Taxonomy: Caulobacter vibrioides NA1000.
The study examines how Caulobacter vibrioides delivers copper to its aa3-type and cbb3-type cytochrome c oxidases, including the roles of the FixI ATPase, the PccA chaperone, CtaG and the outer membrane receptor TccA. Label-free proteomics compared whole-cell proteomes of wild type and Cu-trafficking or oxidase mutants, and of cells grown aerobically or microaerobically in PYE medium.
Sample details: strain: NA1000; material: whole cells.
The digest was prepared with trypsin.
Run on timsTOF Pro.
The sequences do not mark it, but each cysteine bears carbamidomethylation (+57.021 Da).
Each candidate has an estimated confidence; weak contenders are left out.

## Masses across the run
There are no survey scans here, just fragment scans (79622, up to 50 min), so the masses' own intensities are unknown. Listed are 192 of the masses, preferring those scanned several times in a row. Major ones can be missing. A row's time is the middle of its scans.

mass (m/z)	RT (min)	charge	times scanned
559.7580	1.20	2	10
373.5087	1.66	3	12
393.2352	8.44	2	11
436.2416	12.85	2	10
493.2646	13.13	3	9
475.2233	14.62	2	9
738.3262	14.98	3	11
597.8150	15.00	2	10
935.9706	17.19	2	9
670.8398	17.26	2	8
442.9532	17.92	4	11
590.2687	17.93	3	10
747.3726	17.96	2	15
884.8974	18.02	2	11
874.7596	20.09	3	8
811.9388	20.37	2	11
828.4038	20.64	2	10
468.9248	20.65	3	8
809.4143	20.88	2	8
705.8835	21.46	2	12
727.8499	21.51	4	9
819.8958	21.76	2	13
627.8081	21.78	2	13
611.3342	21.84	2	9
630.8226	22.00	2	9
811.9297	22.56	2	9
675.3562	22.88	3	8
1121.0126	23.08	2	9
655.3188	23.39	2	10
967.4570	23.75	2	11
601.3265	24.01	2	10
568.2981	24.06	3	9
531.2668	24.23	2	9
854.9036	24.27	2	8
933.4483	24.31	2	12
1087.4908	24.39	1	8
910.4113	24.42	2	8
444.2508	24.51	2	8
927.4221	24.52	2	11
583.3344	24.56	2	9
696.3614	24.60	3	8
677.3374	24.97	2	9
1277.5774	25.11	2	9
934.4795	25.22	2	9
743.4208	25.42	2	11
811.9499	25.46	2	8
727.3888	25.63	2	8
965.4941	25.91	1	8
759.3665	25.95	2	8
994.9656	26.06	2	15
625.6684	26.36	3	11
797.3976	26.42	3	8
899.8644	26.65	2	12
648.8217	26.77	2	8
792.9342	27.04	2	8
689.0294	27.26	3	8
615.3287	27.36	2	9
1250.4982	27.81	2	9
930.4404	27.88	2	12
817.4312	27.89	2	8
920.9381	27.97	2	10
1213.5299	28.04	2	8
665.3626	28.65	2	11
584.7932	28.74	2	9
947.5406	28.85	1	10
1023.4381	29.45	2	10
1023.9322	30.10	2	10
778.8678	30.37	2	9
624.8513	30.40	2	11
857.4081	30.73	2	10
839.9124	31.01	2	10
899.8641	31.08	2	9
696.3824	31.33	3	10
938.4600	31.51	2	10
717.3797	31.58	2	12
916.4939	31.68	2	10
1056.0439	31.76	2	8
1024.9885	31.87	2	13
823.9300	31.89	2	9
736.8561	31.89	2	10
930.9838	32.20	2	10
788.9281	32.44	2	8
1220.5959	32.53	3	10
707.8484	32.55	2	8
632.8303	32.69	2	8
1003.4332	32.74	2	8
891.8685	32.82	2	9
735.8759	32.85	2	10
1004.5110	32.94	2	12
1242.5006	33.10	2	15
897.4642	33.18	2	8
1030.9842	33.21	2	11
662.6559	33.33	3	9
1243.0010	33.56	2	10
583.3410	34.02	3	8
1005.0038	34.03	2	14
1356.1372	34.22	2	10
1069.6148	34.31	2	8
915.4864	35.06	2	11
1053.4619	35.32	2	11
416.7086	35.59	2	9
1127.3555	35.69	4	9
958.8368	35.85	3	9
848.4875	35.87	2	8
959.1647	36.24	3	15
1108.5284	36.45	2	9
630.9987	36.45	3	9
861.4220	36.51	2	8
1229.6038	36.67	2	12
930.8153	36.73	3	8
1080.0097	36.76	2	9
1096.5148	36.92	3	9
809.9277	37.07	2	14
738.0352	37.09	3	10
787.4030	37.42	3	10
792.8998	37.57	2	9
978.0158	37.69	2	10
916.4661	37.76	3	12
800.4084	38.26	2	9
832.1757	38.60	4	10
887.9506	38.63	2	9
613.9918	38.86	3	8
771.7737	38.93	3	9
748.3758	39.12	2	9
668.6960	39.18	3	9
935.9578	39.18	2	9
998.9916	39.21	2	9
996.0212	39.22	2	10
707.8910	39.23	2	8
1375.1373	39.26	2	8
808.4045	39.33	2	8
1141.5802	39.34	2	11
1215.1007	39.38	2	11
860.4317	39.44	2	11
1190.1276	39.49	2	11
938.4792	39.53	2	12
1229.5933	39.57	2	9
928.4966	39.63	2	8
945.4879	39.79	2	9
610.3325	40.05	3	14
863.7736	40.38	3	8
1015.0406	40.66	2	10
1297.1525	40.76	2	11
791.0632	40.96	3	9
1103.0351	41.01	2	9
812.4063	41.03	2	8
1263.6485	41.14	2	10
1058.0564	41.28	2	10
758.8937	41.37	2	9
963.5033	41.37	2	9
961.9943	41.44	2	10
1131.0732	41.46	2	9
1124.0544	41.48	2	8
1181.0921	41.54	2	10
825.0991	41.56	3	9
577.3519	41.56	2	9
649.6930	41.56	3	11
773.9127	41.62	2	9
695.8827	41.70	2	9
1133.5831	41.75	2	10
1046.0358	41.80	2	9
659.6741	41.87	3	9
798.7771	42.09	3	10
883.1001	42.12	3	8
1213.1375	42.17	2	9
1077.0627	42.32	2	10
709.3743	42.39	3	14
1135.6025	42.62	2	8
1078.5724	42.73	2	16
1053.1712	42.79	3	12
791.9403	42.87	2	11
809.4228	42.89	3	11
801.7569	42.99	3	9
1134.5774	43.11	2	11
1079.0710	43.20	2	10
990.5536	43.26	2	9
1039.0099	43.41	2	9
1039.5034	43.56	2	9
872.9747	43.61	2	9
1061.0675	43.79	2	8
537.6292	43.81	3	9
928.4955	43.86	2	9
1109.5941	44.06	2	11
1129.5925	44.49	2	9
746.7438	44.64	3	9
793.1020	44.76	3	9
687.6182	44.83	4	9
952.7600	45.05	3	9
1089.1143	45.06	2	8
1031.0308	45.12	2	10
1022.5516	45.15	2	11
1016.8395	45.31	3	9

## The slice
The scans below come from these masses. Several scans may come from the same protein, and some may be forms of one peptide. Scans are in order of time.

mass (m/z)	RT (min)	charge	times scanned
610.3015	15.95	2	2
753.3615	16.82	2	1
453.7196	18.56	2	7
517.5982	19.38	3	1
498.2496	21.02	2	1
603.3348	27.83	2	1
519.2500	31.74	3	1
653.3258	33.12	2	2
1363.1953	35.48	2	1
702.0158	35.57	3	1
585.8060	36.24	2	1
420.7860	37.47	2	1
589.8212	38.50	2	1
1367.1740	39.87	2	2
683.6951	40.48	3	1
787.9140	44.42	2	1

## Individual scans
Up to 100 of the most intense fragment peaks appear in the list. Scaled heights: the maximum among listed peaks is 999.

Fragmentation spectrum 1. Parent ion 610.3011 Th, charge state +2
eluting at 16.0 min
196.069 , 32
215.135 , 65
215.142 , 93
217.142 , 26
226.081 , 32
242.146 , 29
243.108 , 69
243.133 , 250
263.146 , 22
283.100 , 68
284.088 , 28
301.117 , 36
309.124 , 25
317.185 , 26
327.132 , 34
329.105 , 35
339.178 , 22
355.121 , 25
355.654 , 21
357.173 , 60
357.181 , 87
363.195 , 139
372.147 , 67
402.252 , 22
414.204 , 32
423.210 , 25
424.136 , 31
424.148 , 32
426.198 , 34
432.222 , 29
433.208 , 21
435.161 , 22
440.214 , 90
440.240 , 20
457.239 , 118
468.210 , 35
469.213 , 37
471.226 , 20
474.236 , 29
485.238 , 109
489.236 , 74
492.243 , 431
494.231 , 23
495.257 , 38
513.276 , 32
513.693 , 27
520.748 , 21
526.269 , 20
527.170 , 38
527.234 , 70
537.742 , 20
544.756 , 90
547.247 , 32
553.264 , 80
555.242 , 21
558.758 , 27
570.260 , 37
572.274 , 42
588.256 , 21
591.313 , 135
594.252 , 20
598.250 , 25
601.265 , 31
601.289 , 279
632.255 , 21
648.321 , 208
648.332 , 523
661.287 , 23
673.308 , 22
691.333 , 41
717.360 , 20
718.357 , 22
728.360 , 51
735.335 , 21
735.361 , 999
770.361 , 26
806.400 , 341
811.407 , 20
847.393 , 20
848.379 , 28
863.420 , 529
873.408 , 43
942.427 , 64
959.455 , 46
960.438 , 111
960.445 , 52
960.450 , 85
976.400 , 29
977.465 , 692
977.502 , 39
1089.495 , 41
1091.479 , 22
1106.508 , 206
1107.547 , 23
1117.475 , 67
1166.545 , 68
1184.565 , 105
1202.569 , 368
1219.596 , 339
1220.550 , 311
Assigned peaks:
y3 +TSR 363.195
y4 +E 492.243
y5 +V 591.313
y6 +G 648.332
y7 +S 735.361
y8 +A 806.400
y9 +G 863.420
y9^2 432.222
y10 +N 977.465
y10^2 489.236
y11 +E 1106.508
b2 +LE 243.133
b3 +N 357.173
b4 +G 414.204
b5 +A 485.238
b6 +S 572.274
b8 +GV 728.360
y4-18 474.236
y7-18 717.360
y9-18^2 423.210
y10-18 959.455
y10-17 960.438
y11-17 1089.495
y11-18^2 544.756
b5-17 468.210
b6-17 555.242
a2 215.142
a5 457.239
parent-18^2 601.289
parent 1219.596
internal-NGA 243.108
Assignment: LENGASGVETSR
Estimated probability: 99%
From: Bifunctional uridylyltransferase/uridylyl-removing enzyme (glnD, B8GWX0)

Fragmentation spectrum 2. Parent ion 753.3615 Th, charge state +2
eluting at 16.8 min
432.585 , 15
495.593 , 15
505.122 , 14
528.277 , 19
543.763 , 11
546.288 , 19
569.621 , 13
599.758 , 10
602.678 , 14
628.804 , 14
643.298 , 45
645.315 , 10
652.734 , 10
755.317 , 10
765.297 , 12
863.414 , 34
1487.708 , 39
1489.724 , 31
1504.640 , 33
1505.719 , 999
Assigned peaks:
y9 863.414
b4 528.277
b5 +N[Deamidated] 643.298
parent 1505.719
Assignment: ERLEN[Deamidated]GASGVETSR
Estimated probability: 60%
Next best: something else, 40%
From: Bifunctional uridylyltransferase/uridylyl-removing enzyme (glnD, B8GWX0), if the peptide is right

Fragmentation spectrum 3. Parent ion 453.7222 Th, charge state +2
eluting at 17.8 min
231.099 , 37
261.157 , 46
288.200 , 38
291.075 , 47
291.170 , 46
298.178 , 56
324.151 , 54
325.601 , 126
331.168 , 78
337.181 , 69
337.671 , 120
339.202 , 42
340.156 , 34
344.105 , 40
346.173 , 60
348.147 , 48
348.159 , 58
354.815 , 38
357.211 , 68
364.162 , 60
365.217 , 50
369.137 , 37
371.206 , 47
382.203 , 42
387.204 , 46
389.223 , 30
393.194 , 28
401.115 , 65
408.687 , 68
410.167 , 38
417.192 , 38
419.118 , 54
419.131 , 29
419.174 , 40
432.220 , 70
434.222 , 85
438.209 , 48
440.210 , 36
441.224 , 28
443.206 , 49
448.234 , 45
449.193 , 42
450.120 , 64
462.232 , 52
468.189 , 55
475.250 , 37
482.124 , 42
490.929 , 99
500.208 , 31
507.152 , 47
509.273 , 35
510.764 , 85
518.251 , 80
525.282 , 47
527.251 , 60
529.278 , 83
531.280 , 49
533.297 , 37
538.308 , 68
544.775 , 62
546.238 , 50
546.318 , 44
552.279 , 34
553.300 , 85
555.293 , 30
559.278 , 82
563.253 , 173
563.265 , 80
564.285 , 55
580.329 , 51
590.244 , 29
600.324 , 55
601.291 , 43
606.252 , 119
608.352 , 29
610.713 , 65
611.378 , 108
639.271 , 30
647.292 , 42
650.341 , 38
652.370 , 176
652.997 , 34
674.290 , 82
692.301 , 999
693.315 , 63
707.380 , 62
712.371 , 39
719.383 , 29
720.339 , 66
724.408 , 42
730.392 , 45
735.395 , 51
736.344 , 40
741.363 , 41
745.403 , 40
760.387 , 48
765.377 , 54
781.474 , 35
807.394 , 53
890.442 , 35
Assigned peaks:
y3 +CVR 434.222
y4 +E 563.265
y5 +E 692.301
y3-17 417.192
y4-17 546.238
y5-18 674.290
Assignment: TIEECVR
Estimated probability: 85%
Next best: something else, 15%
From: Bifunctional uridylyltransferase/uridylyl-removing enzyme (glnD, B8GWX0)

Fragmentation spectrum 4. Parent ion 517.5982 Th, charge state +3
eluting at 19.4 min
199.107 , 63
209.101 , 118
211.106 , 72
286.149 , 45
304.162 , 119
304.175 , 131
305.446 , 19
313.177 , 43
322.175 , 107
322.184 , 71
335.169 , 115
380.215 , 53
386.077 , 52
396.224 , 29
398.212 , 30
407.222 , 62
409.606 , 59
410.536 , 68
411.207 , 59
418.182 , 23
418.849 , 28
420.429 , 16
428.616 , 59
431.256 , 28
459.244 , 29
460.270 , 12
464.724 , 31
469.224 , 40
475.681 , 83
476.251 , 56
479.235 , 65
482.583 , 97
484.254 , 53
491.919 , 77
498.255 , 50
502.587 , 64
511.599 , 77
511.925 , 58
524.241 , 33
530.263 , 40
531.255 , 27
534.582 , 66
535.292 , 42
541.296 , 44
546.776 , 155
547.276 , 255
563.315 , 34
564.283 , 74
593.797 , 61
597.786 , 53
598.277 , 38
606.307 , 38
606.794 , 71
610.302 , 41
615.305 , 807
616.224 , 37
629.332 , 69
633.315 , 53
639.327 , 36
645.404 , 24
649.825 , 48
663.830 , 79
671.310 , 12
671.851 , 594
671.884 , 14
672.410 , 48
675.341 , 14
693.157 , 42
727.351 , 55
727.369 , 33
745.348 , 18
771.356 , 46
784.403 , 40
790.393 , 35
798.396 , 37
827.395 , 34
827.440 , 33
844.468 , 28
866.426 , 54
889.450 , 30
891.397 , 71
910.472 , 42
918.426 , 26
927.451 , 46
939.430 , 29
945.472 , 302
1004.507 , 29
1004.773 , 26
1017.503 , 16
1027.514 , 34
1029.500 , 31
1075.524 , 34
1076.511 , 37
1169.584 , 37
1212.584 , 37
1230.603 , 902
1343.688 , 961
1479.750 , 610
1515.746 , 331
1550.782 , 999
Assigned peaks:
y2 +ER 304.162
y4 +PE 530.263
y8 945.472
y9^2 +F 546.776
y10^2 +H 615.305
y10^3 410.536
y11^2 +L 671.851
y12 +H 1479.750
b2 +AH 209.101
b3 +L 322.184
b4 +H 459.244
b5 +F 606.307
y2-18 286.149
y5-17^2 335.169
y7-17 827.395
y8-18 927.451
y8-17^2 464.724
y9-17 1075.524
y10-17 1212.584
y10-17^2 606.794
b3-18 304.175
b7-18 790.393
b9-17 1004.507
b11-17 1230.603
parent-18^3 511.599
parent-17^3 511.925
parent 1550.782
Assignment: AHLHFTTGRPEER
Estimated probability: 99%
From: Bifunctional uridylyltransferase/uridylyl-removing enzyme (glnD, B8GWX0)

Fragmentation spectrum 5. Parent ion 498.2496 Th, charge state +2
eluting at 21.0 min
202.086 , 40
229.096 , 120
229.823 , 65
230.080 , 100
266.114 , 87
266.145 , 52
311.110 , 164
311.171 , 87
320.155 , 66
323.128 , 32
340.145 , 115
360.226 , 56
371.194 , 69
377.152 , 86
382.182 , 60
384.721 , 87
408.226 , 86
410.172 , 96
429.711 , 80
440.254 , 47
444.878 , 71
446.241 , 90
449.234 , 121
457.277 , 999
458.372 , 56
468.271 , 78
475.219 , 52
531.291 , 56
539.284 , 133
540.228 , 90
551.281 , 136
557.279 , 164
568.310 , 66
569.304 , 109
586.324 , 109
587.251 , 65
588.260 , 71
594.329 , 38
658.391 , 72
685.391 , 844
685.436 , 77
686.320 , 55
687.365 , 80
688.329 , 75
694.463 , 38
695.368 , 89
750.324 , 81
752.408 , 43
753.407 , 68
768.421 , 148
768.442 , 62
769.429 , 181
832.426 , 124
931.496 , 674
Assigned peaks:
y3 +NVK 360.226
y4 +P 457.277
y5 +E 586.324
y6 +V 685.391
y7 +M[Oxidation] 832.426
b2 +YM[Oxidation] 311.110
b3 +V 410.172
b6 +EPN 750.324
y4-17 440.254
y5-18 568.310
y5-17 569.304
b4-64 475.219
b6-64 686.320
a3 382.182
internal-PNV 311.171
Assignment: YM[Oxidation]VEPNVK
Estimated probability: 99%
From: Bifunctional uridylyltransferase/uridylyl-removing enzyme (glnD, B8GWX0)

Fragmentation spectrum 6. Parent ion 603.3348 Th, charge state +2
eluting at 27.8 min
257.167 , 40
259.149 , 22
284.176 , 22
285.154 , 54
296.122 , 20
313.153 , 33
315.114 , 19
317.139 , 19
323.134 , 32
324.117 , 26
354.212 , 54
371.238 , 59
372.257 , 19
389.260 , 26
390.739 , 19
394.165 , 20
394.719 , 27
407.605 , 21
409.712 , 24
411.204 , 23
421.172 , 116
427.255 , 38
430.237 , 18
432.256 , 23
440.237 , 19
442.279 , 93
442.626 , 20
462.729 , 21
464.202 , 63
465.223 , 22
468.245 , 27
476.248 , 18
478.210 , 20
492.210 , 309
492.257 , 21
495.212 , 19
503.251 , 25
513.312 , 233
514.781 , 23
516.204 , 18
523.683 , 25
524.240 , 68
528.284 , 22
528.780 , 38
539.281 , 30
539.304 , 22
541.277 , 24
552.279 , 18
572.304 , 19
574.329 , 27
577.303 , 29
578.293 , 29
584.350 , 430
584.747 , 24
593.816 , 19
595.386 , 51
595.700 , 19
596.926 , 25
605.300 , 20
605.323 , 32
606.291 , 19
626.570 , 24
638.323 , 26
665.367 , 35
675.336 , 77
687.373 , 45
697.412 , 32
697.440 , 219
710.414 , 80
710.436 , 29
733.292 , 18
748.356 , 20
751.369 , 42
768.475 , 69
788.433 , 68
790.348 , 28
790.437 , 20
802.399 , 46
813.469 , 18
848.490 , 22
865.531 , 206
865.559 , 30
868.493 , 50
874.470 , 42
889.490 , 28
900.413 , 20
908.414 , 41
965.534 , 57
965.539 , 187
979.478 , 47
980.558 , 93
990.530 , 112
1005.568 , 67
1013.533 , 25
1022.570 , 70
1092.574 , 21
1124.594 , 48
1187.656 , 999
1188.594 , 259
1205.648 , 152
Assigned peaks:
y3 +PVR 371.238
y4 +A 442.279
y5 +A 513.312
y6 +A 584.350
y7 +L 697.440
y8 +A 768.475
y9 +P 865.531
y10 +D 980.558
y11^2 +P 539.304
y3-17 354.212
y9-17 848.490
b3-18 323.134
b3-17 324.117
b4-17 421.172
b5-17 492.210
b6-17 605.300
b7-18 675.336
b11-18 1013.533
a3 313.153
Assignment: QPDPALAAAPVR
Estimated probability: 99%
From: CpxP-related protein (CCNA_02835, A0A0H3CD80)

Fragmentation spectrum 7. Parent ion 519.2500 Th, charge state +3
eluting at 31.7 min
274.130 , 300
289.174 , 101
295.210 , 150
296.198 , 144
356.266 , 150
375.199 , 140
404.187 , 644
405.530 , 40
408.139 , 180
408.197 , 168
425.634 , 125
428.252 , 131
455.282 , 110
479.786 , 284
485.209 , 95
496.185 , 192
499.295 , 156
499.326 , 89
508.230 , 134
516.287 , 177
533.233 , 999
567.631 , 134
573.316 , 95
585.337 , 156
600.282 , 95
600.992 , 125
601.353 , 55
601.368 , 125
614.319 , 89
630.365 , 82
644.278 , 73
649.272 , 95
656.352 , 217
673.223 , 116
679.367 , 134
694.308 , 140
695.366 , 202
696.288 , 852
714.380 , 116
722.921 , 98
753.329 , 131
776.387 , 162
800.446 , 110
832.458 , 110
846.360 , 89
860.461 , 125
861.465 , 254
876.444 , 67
Assigned peaks:
y4 404.187
y5 +E 533.233
y6 +Y 696.288
b4 428.252
b6 +VE 656.352
b8 +GF 860.461
b3-18 295.210
b3-17 296.198
b7-18 695.366
a8 832.458
internal-YED 408.139
Assignment: KALDVEGFYEDGGR
Estimated probability: 90%
From: Bifunctional uridylyltransferase/uridylyl-removing enzyme (glnD, B8GWX0)

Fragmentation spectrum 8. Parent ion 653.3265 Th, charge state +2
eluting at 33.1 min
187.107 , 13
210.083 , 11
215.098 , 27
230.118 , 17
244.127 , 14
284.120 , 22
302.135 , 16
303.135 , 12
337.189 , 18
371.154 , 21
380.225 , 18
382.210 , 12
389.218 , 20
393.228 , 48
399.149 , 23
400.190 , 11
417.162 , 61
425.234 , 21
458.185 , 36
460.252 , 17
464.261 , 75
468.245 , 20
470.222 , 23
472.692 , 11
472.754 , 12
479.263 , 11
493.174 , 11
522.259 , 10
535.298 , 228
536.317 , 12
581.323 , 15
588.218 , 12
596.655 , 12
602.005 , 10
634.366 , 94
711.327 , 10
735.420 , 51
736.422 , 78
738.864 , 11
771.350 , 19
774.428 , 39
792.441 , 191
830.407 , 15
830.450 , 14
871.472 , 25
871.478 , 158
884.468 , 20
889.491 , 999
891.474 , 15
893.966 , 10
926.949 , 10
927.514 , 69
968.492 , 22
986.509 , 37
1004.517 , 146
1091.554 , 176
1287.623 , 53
Assigned peaks:
y3 +FAR 393.228
y4 +A 464.261
y5 +A 535.298
y6 +V 634.366
y7 +T 735.420
y8 +G 792.441
y9 +P 889.491
y10 +D 1004.517
y11 +S 1091.554
b2 +DV 215.098
b3 +S 302.135
b4 +D 417.162
b8 771.350
y8-18 774.428
y9-18 871.478
y10-18 986.509
b3-18 284.120
b4-18 399.149
a2 187.107
internal-DPGT 371.154
internal-VAAF 389.218
Assignment: DVSDPGTVAAFAR
Estimated probability: 99%
From: Bifunctional uridylyltransferase/uridylyl-removing enzyme (glnD, B8GWX0)

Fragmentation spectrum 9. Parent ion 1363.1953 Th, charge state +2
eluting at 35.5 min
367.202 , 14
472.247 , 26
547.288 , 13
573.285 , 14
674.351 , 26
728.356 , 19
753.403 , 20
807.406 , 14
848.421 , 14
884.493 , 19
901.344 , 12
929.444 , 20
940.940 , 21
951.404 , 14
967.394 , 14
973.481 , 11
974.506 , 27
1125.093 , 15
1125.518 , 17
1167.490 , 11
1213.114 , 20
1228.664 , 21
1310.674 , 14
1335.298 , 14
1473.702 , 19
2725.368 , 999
Assigned peaks:
y4 472.247
y6 +TT 674.351
y9 +PAM 973.481
b8 753.403
b13 1228.664
parent 2725.368
Assignment: LSTPPASVVTSTSPTPSAAPAMTTPAER
Estimated probability: 60%
Next best: something else, 40%
From: CpxP-related protein (CCNA_02835, A0A0H3CD80), if the peptide is right

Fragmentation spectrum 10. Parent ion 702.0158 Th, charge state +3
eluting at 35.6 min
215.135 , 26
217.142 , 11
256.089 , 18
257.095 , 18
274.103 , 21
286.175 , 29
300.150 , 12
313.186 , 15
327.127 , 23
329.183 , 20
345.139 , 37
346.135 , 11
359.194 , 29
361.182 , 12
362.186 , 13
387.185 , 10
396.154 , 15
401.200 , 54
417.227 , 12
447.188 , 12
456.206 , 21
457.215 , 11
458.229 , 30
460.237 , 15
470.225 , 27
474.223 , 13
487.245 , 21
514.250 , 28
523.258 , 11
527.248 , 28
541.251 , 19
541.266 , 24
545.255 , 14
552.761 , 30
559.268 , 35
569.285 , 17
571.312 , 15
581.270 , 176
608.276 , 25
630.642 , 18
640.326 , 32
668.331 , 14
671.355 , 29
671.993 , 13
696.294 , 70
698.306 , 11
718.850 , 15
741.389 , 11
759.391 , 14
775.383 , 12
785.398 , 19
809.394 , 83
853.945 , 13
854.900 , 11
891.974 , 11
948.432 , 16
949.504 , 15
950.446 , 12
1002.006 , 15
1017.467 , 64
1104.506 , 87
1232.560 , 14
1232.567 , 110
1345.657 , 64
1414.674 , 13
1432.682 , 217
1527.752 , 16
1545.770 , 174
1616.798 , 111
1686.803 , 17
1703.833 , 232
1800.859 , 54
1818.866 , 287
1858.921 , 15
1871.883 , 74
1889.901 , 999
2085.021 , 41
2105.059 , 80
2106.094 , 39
Assigned peaks:
y3 +GER 361.182
y5 +GY 581.270
y6 +D 696.294
y7 +I 809.394
y9 +AH 1017.467
y10 +S 1104.506
y10^2 552.761
y11 +Q 1232.567
y12 +I 1345.657
y13 +S 1432.682
y14 +L 1545.770
y15 +A 1616.798
y16 +S 1703.833
y17 +D 1818.866
y18 +A 1889.901
y18^3 630.642
y19^2 +L 1002.006
y19^3 668.331
b2 +TL 215.135
b3 +A 286.175
b4 +D 401.200
b6 +SA 559.268
b8 +LS 759.391
b18 1800.859
y11-17^2 608.276
y13-18 1414.674
y14-18 1527.752
y16-17 1686.803
y18-18 1871.883
b5-18 470.225
b6-18 541.266
b8-18 741.389
internal-ADS 274.103
internal-SIQ 329.183
internal-ADSA 345.139
internal-SALS 359.194
internal-LADS 387.185
Assignment: TLADSALSIQSAHIDGYGER
Estimated probability: 99%
From: Bifunctional uridylyltransferase/uridylyl-removing enzyme (glnD, B8GWX0)

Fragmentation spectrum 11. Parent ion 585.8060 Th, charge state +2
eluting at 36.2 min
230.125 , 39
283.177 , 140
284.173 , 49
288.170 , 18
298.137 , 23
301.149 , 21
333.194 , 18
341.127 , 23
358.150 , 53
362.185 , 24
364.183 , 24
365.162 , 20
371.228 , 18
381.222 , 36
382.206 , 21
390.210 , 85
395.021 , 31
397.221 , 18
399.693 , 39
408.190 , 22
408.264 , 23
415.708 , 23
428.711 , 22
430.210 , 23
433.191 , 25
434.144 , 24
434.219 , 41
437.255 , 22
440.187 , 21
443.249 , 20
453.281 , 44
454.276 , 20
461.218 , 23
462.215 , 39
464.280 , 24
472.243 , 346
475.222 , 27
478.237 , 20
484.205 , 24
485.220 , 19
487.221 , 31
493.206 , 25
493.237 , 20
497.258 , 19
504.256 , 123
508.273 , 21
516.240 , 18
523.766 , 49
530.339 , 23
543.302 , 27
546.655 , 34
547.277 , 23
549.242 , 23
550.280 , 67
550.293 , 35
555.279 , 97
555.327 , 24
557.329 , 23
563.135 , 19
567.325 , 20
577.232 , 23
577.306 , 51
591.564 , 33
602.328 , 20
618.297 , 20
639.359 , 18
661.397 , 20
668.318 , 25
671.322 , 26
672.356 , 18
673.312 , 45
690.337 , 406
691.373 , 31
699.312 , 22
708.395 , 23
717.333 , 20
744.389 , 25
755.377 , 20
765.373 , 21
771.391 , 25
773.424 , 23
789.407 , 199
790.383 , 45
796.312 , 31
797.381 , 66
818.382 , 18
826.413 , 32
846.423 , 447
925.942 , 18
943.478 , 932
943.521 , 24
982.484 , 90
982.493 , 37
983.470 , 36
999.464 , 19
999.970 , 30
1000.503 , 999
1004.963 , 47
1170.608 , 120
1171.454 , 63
Assigned peaks:
y2 +WK 333.194
y3 +G 390.210
y4 +N 504.256
y5 +W 690.337
y6 +V 789.407
y7 +G 846.423
y8 +P 943.478
y8^2 472.243
y9 +G 1000.503
y10^2 +V 550.293
b5 382.206
y4-17 487.221
y5-17 673.312
y9-17 983.470
parent 1170.608
internal-WNG 358.150
Assignment: AVGPGVWNGWK
Estimated probability: 99%
From: Bifunctional uridylyltransferase/uridylyl-removing enzyme (glnD, B8GWX0)

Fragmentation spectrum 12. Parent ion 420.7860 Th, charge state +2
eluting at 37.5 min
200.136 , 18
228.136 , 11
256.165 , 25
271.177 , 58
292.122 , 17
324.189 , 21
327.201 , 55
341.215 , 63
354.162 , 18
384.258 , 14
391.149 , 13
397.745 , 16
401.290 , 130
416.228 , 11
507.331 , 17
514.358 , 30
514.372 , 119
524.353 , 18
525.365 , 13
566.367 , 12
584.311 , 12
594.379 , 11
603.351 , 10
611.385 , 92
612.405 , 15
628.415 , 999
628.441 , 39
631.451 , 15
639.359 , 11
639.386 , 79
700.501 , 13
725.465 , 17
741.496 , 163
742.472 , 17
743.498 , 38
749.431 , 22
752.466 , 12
Assigned peaks:
y3 +ILR 401.290
y4 +L 514.372
y5 +N 628.415
y6 +I 741.496
b3 +VIN 327.201
y2-17 271.177
y3-17 384.258
y5-17 611.385
internal-IN 228.136
Assignment: VINLILR
Estimated probability: 99%
From: TetR-family transcriptional regulator (CCNA_01864, A0A0H3C8D2)

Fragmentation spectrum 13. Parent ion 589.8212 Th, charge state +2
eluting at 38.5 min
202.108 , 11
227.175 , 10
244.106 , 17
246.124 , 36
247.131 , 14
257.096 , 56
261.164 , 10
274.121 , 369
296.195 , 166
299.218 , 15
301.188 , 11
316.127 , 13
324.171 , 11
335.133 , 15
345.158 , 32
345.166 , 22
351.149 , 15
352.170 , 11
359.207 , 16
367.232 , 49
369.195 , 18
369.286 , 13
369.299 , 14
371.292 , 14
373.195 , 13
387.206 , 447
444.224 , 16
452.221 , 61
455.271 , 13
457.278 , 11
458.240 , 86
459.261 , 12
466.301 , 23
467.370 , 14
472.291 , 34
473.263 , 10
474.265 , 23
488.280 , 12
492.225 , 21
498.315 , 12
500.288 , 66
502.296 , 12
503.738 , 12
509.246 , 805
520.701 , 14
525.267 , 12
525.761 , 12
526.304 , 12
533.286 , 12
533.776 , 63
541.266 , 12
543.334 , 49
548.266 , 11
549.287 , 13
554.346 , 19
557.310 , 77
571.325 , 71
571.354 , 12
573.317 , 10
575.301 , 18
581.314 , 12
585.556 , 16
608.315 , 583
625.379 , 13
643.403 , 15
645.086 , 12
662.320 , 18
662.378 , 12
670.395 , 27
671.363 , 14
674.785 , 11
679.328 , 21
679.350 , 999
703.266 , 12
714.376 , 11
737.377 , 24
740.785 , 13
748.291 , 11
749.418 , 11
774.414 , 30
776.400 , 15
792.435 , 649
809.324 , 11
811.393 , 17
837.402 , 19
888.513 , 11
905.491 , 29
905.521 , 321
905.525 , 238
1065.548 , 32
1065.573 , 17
Assigned peaks:
y4 452.221
y5 +G 509.246
y6 +V 608.315
y7 +A 679.350
y8 +L 792.435
y9 +L 905.521
y10 +C 1065.548
b2 +LC 274.121
b3 +L 387.206
b4 +L 500.288
b5 +A 571.325
b6 +V 670.395
y7-17 662.320
b3-18 369.195
a2 246.124
a3 359.207
a4 472.291
a5 543.334
internal-LL 227.175
internal-GGYG 335.133
internal-CLLA 458.240
Assignment: LCLLAVGGYGR
Estimated probability: 99%
From: Bifunctional uridylyltransferase/uridylyl-removing enzyme (glnD, B8GWX0)

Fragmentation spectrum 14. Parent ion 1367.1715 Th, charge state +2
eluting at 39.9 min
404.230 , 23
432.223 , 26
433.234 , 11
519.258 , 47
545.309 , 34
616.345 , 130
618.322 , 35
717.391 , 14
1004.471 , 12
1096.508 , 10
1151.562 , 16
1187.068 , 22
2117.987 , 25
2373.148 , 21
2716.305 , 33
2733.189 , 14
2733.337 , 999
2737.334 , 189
Assigned peaks:
y5 519.258
y6 +V 618.322
y7 +V 717.391
y21 2117.987
y23^2 +IA 1151.562
y24 +A 2373.148
y24^2 1187.068
b5 432.223
b6 +I 545.309
b7 +A 616.345
a5 404.230
parent 2733.337
Assignment: AAAFAIAPSVTIDNDASNDATVVEASGR
Estimated probability: 90%
From: Bifunctional uridylyltransferase/uridylyl-removing enzyme (glnD, B8GWX0)

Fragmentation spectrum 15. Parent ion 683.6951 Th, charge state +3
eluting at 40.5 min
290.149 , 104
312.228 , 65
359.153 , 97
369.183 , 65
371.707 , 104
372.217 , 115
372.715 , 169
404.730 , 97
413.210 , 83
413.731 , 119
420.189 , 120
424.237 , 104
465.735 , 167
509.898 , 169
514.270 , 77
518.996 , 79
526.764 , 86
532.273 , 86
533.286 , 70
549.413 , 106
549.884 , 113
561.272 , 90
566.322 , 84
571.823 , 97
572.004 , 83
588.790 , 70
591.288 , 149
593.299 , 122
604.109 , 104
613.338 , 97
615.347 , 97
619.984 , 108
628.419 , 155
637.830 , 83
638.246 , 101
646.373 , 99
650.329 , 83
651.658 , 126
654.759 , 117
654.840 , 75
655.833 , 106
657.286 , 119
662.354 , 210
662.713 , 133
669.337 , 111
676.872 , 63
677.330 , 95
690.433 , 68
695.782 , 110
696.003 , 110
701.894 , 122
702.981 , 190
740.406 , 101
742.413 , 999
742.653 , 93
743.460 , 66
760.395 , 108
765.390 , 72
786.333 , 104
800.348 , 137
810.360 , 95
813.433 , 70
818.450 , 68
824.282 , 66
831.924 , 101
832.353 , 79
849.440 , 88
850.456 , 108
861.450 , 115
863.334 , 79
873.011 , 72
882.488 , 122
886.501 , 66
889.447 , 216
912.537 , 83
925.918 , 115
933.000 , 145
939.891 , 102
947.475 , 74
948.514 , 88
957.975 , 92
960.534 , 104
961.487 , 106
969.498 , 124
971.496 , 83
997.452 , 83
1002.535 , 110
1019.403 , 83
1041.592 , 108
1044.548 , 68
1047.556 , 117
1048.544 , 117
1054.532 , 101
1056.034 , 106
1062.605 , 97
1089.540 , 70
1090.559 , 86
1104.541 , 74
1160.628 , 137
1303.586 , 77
Assigned peaks:
y2 +DR 290.149
y4 +IE 532.273
y6 +PL 742.413
y6^2 371.707
y7 +M[Oxidation] 889.447
y8 +I 1002.535
b6 677.330
b8 +LA 861.450
b9 +V 960.534
b10 +S 1047.556
b11 +I 1160.628
y4-18 514.270
b11-18^2 571.823
Assignment: LVDDHPLAVSIM[Oxidation]PLIEDR
Estimated probability: 90%
From: Bifunctional uridylyltransferase/uridylyl-removing enzyme (glnD, B8GWX0)

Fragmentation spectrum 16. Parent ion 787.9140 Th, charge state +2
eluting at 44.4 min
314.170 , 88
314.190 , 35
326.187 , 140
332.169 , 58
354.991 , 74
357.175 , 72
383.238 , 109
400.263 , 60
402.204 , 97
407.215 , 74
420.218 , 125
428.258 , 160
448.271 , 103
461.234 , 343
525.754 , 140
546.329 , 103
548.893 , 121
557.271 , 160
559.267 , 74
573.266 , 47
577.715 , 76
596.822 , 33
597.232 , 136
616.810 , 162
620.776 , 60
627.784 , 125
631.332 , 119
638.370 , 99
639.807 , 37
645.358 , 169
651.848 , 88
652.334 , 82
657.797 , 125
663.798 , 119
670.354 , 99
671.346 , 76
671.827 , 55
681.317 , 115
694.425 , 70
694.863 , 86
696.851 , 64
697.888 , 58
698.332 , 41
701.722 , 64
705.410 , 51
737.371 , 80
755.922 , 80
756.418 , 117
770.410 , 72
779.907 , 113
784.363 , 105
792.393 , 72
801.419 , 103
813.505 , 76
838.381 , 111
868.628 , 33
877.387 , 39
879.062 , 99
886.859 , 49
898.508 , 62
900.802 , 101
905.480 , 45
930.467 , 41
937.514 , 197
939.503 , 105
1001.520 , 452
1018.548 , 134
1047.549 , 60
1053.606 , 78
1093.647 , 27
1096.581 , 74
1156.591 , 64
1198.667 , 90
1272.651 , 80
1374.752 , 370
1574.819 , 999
Assigned peaks:
y5 557.271
y6 +L 670.354
y8 +M[Oxidation]L 930.467
y9 +A 1001.520
y11^2 +FL 631.332
y12 +L 1374.752
b3 +EAL 314.170
b4 +F 461.234
b6 +LA 645.358
b7 +M[Oxidation] 792.393
b8 +L 905.480
b9 +L 1018.548
y4-18 402.204
y6-18 652.334
y9-64 937.514
y10-18 1096.581
parent 1574.819
Assignment: EALFLAM[Oxidation]LLHDTGK
Estimated probability: 98%
From: Bifunctional uridylyltransferase/uridylyl-removing enzyme (glnD, B8GWX0)

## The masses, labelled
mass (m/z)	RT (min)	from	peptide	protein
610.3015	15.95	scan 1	LENGASGVETSR	glnD
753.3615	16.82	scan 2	ERLEN[Deamidated]GASGVETSR (uncertain)	glnD, if the peptide is right
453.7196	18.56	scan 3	TIEECVR	glnD
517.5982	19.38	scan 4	AHLHFTTGRPEER	glnD
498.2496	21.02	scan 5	YM[Oxidation]VEPNVK	glnD
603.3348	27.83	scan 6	QPDPALAAAPVR	CpxP-related protein (A0A0H3CD80)
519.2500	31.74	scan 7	KALDVEGFYEDGGR	glnD
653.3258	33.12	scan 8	DVSDPGTVAAFAR	glnD
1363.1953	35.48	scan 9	LSTPPASVVTSTSPTPSAAPAMTTPAER (uncertain)	CpxP-related protein (A0A0H3CD80), if the peptide is right
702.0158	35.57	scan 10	TLADSALSIQSAHIDGYGER	glnD
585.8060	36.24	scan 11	AVGPGVWNGWK	glnD
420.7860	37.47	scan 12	VINLILR	TetR-family transcriptional regulator (A0A0H3C8D2)
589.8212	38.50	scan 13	LCLLAVGGYGR	glnD
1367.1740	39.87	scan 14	AAAFAIAPSVTIDNDASNDATVVEASGR	glnD
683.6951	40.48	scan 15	LVDDHPLAVSIM[Oxidation]PLIEDR	glnD
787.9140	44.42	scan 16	EALFLAM[Oxidation]LLHDTGK	glnD

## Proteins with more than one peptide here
- Scans 1, 3, 4, 5, 7, 8, 10, 11, 13, 14, 15 and 16: 12 peptides of Bifunctional uridylyltransferase/uridylyl-removing enzyme (glnD, B8GWX0). These scans cover residues 60-71, 104-114, 161-167, 231-238, 292-304, 377-390, 515-546, 595-607, 628-638, 827-854 and 866-885 of its 940 residues. Scan 2 may belong here too.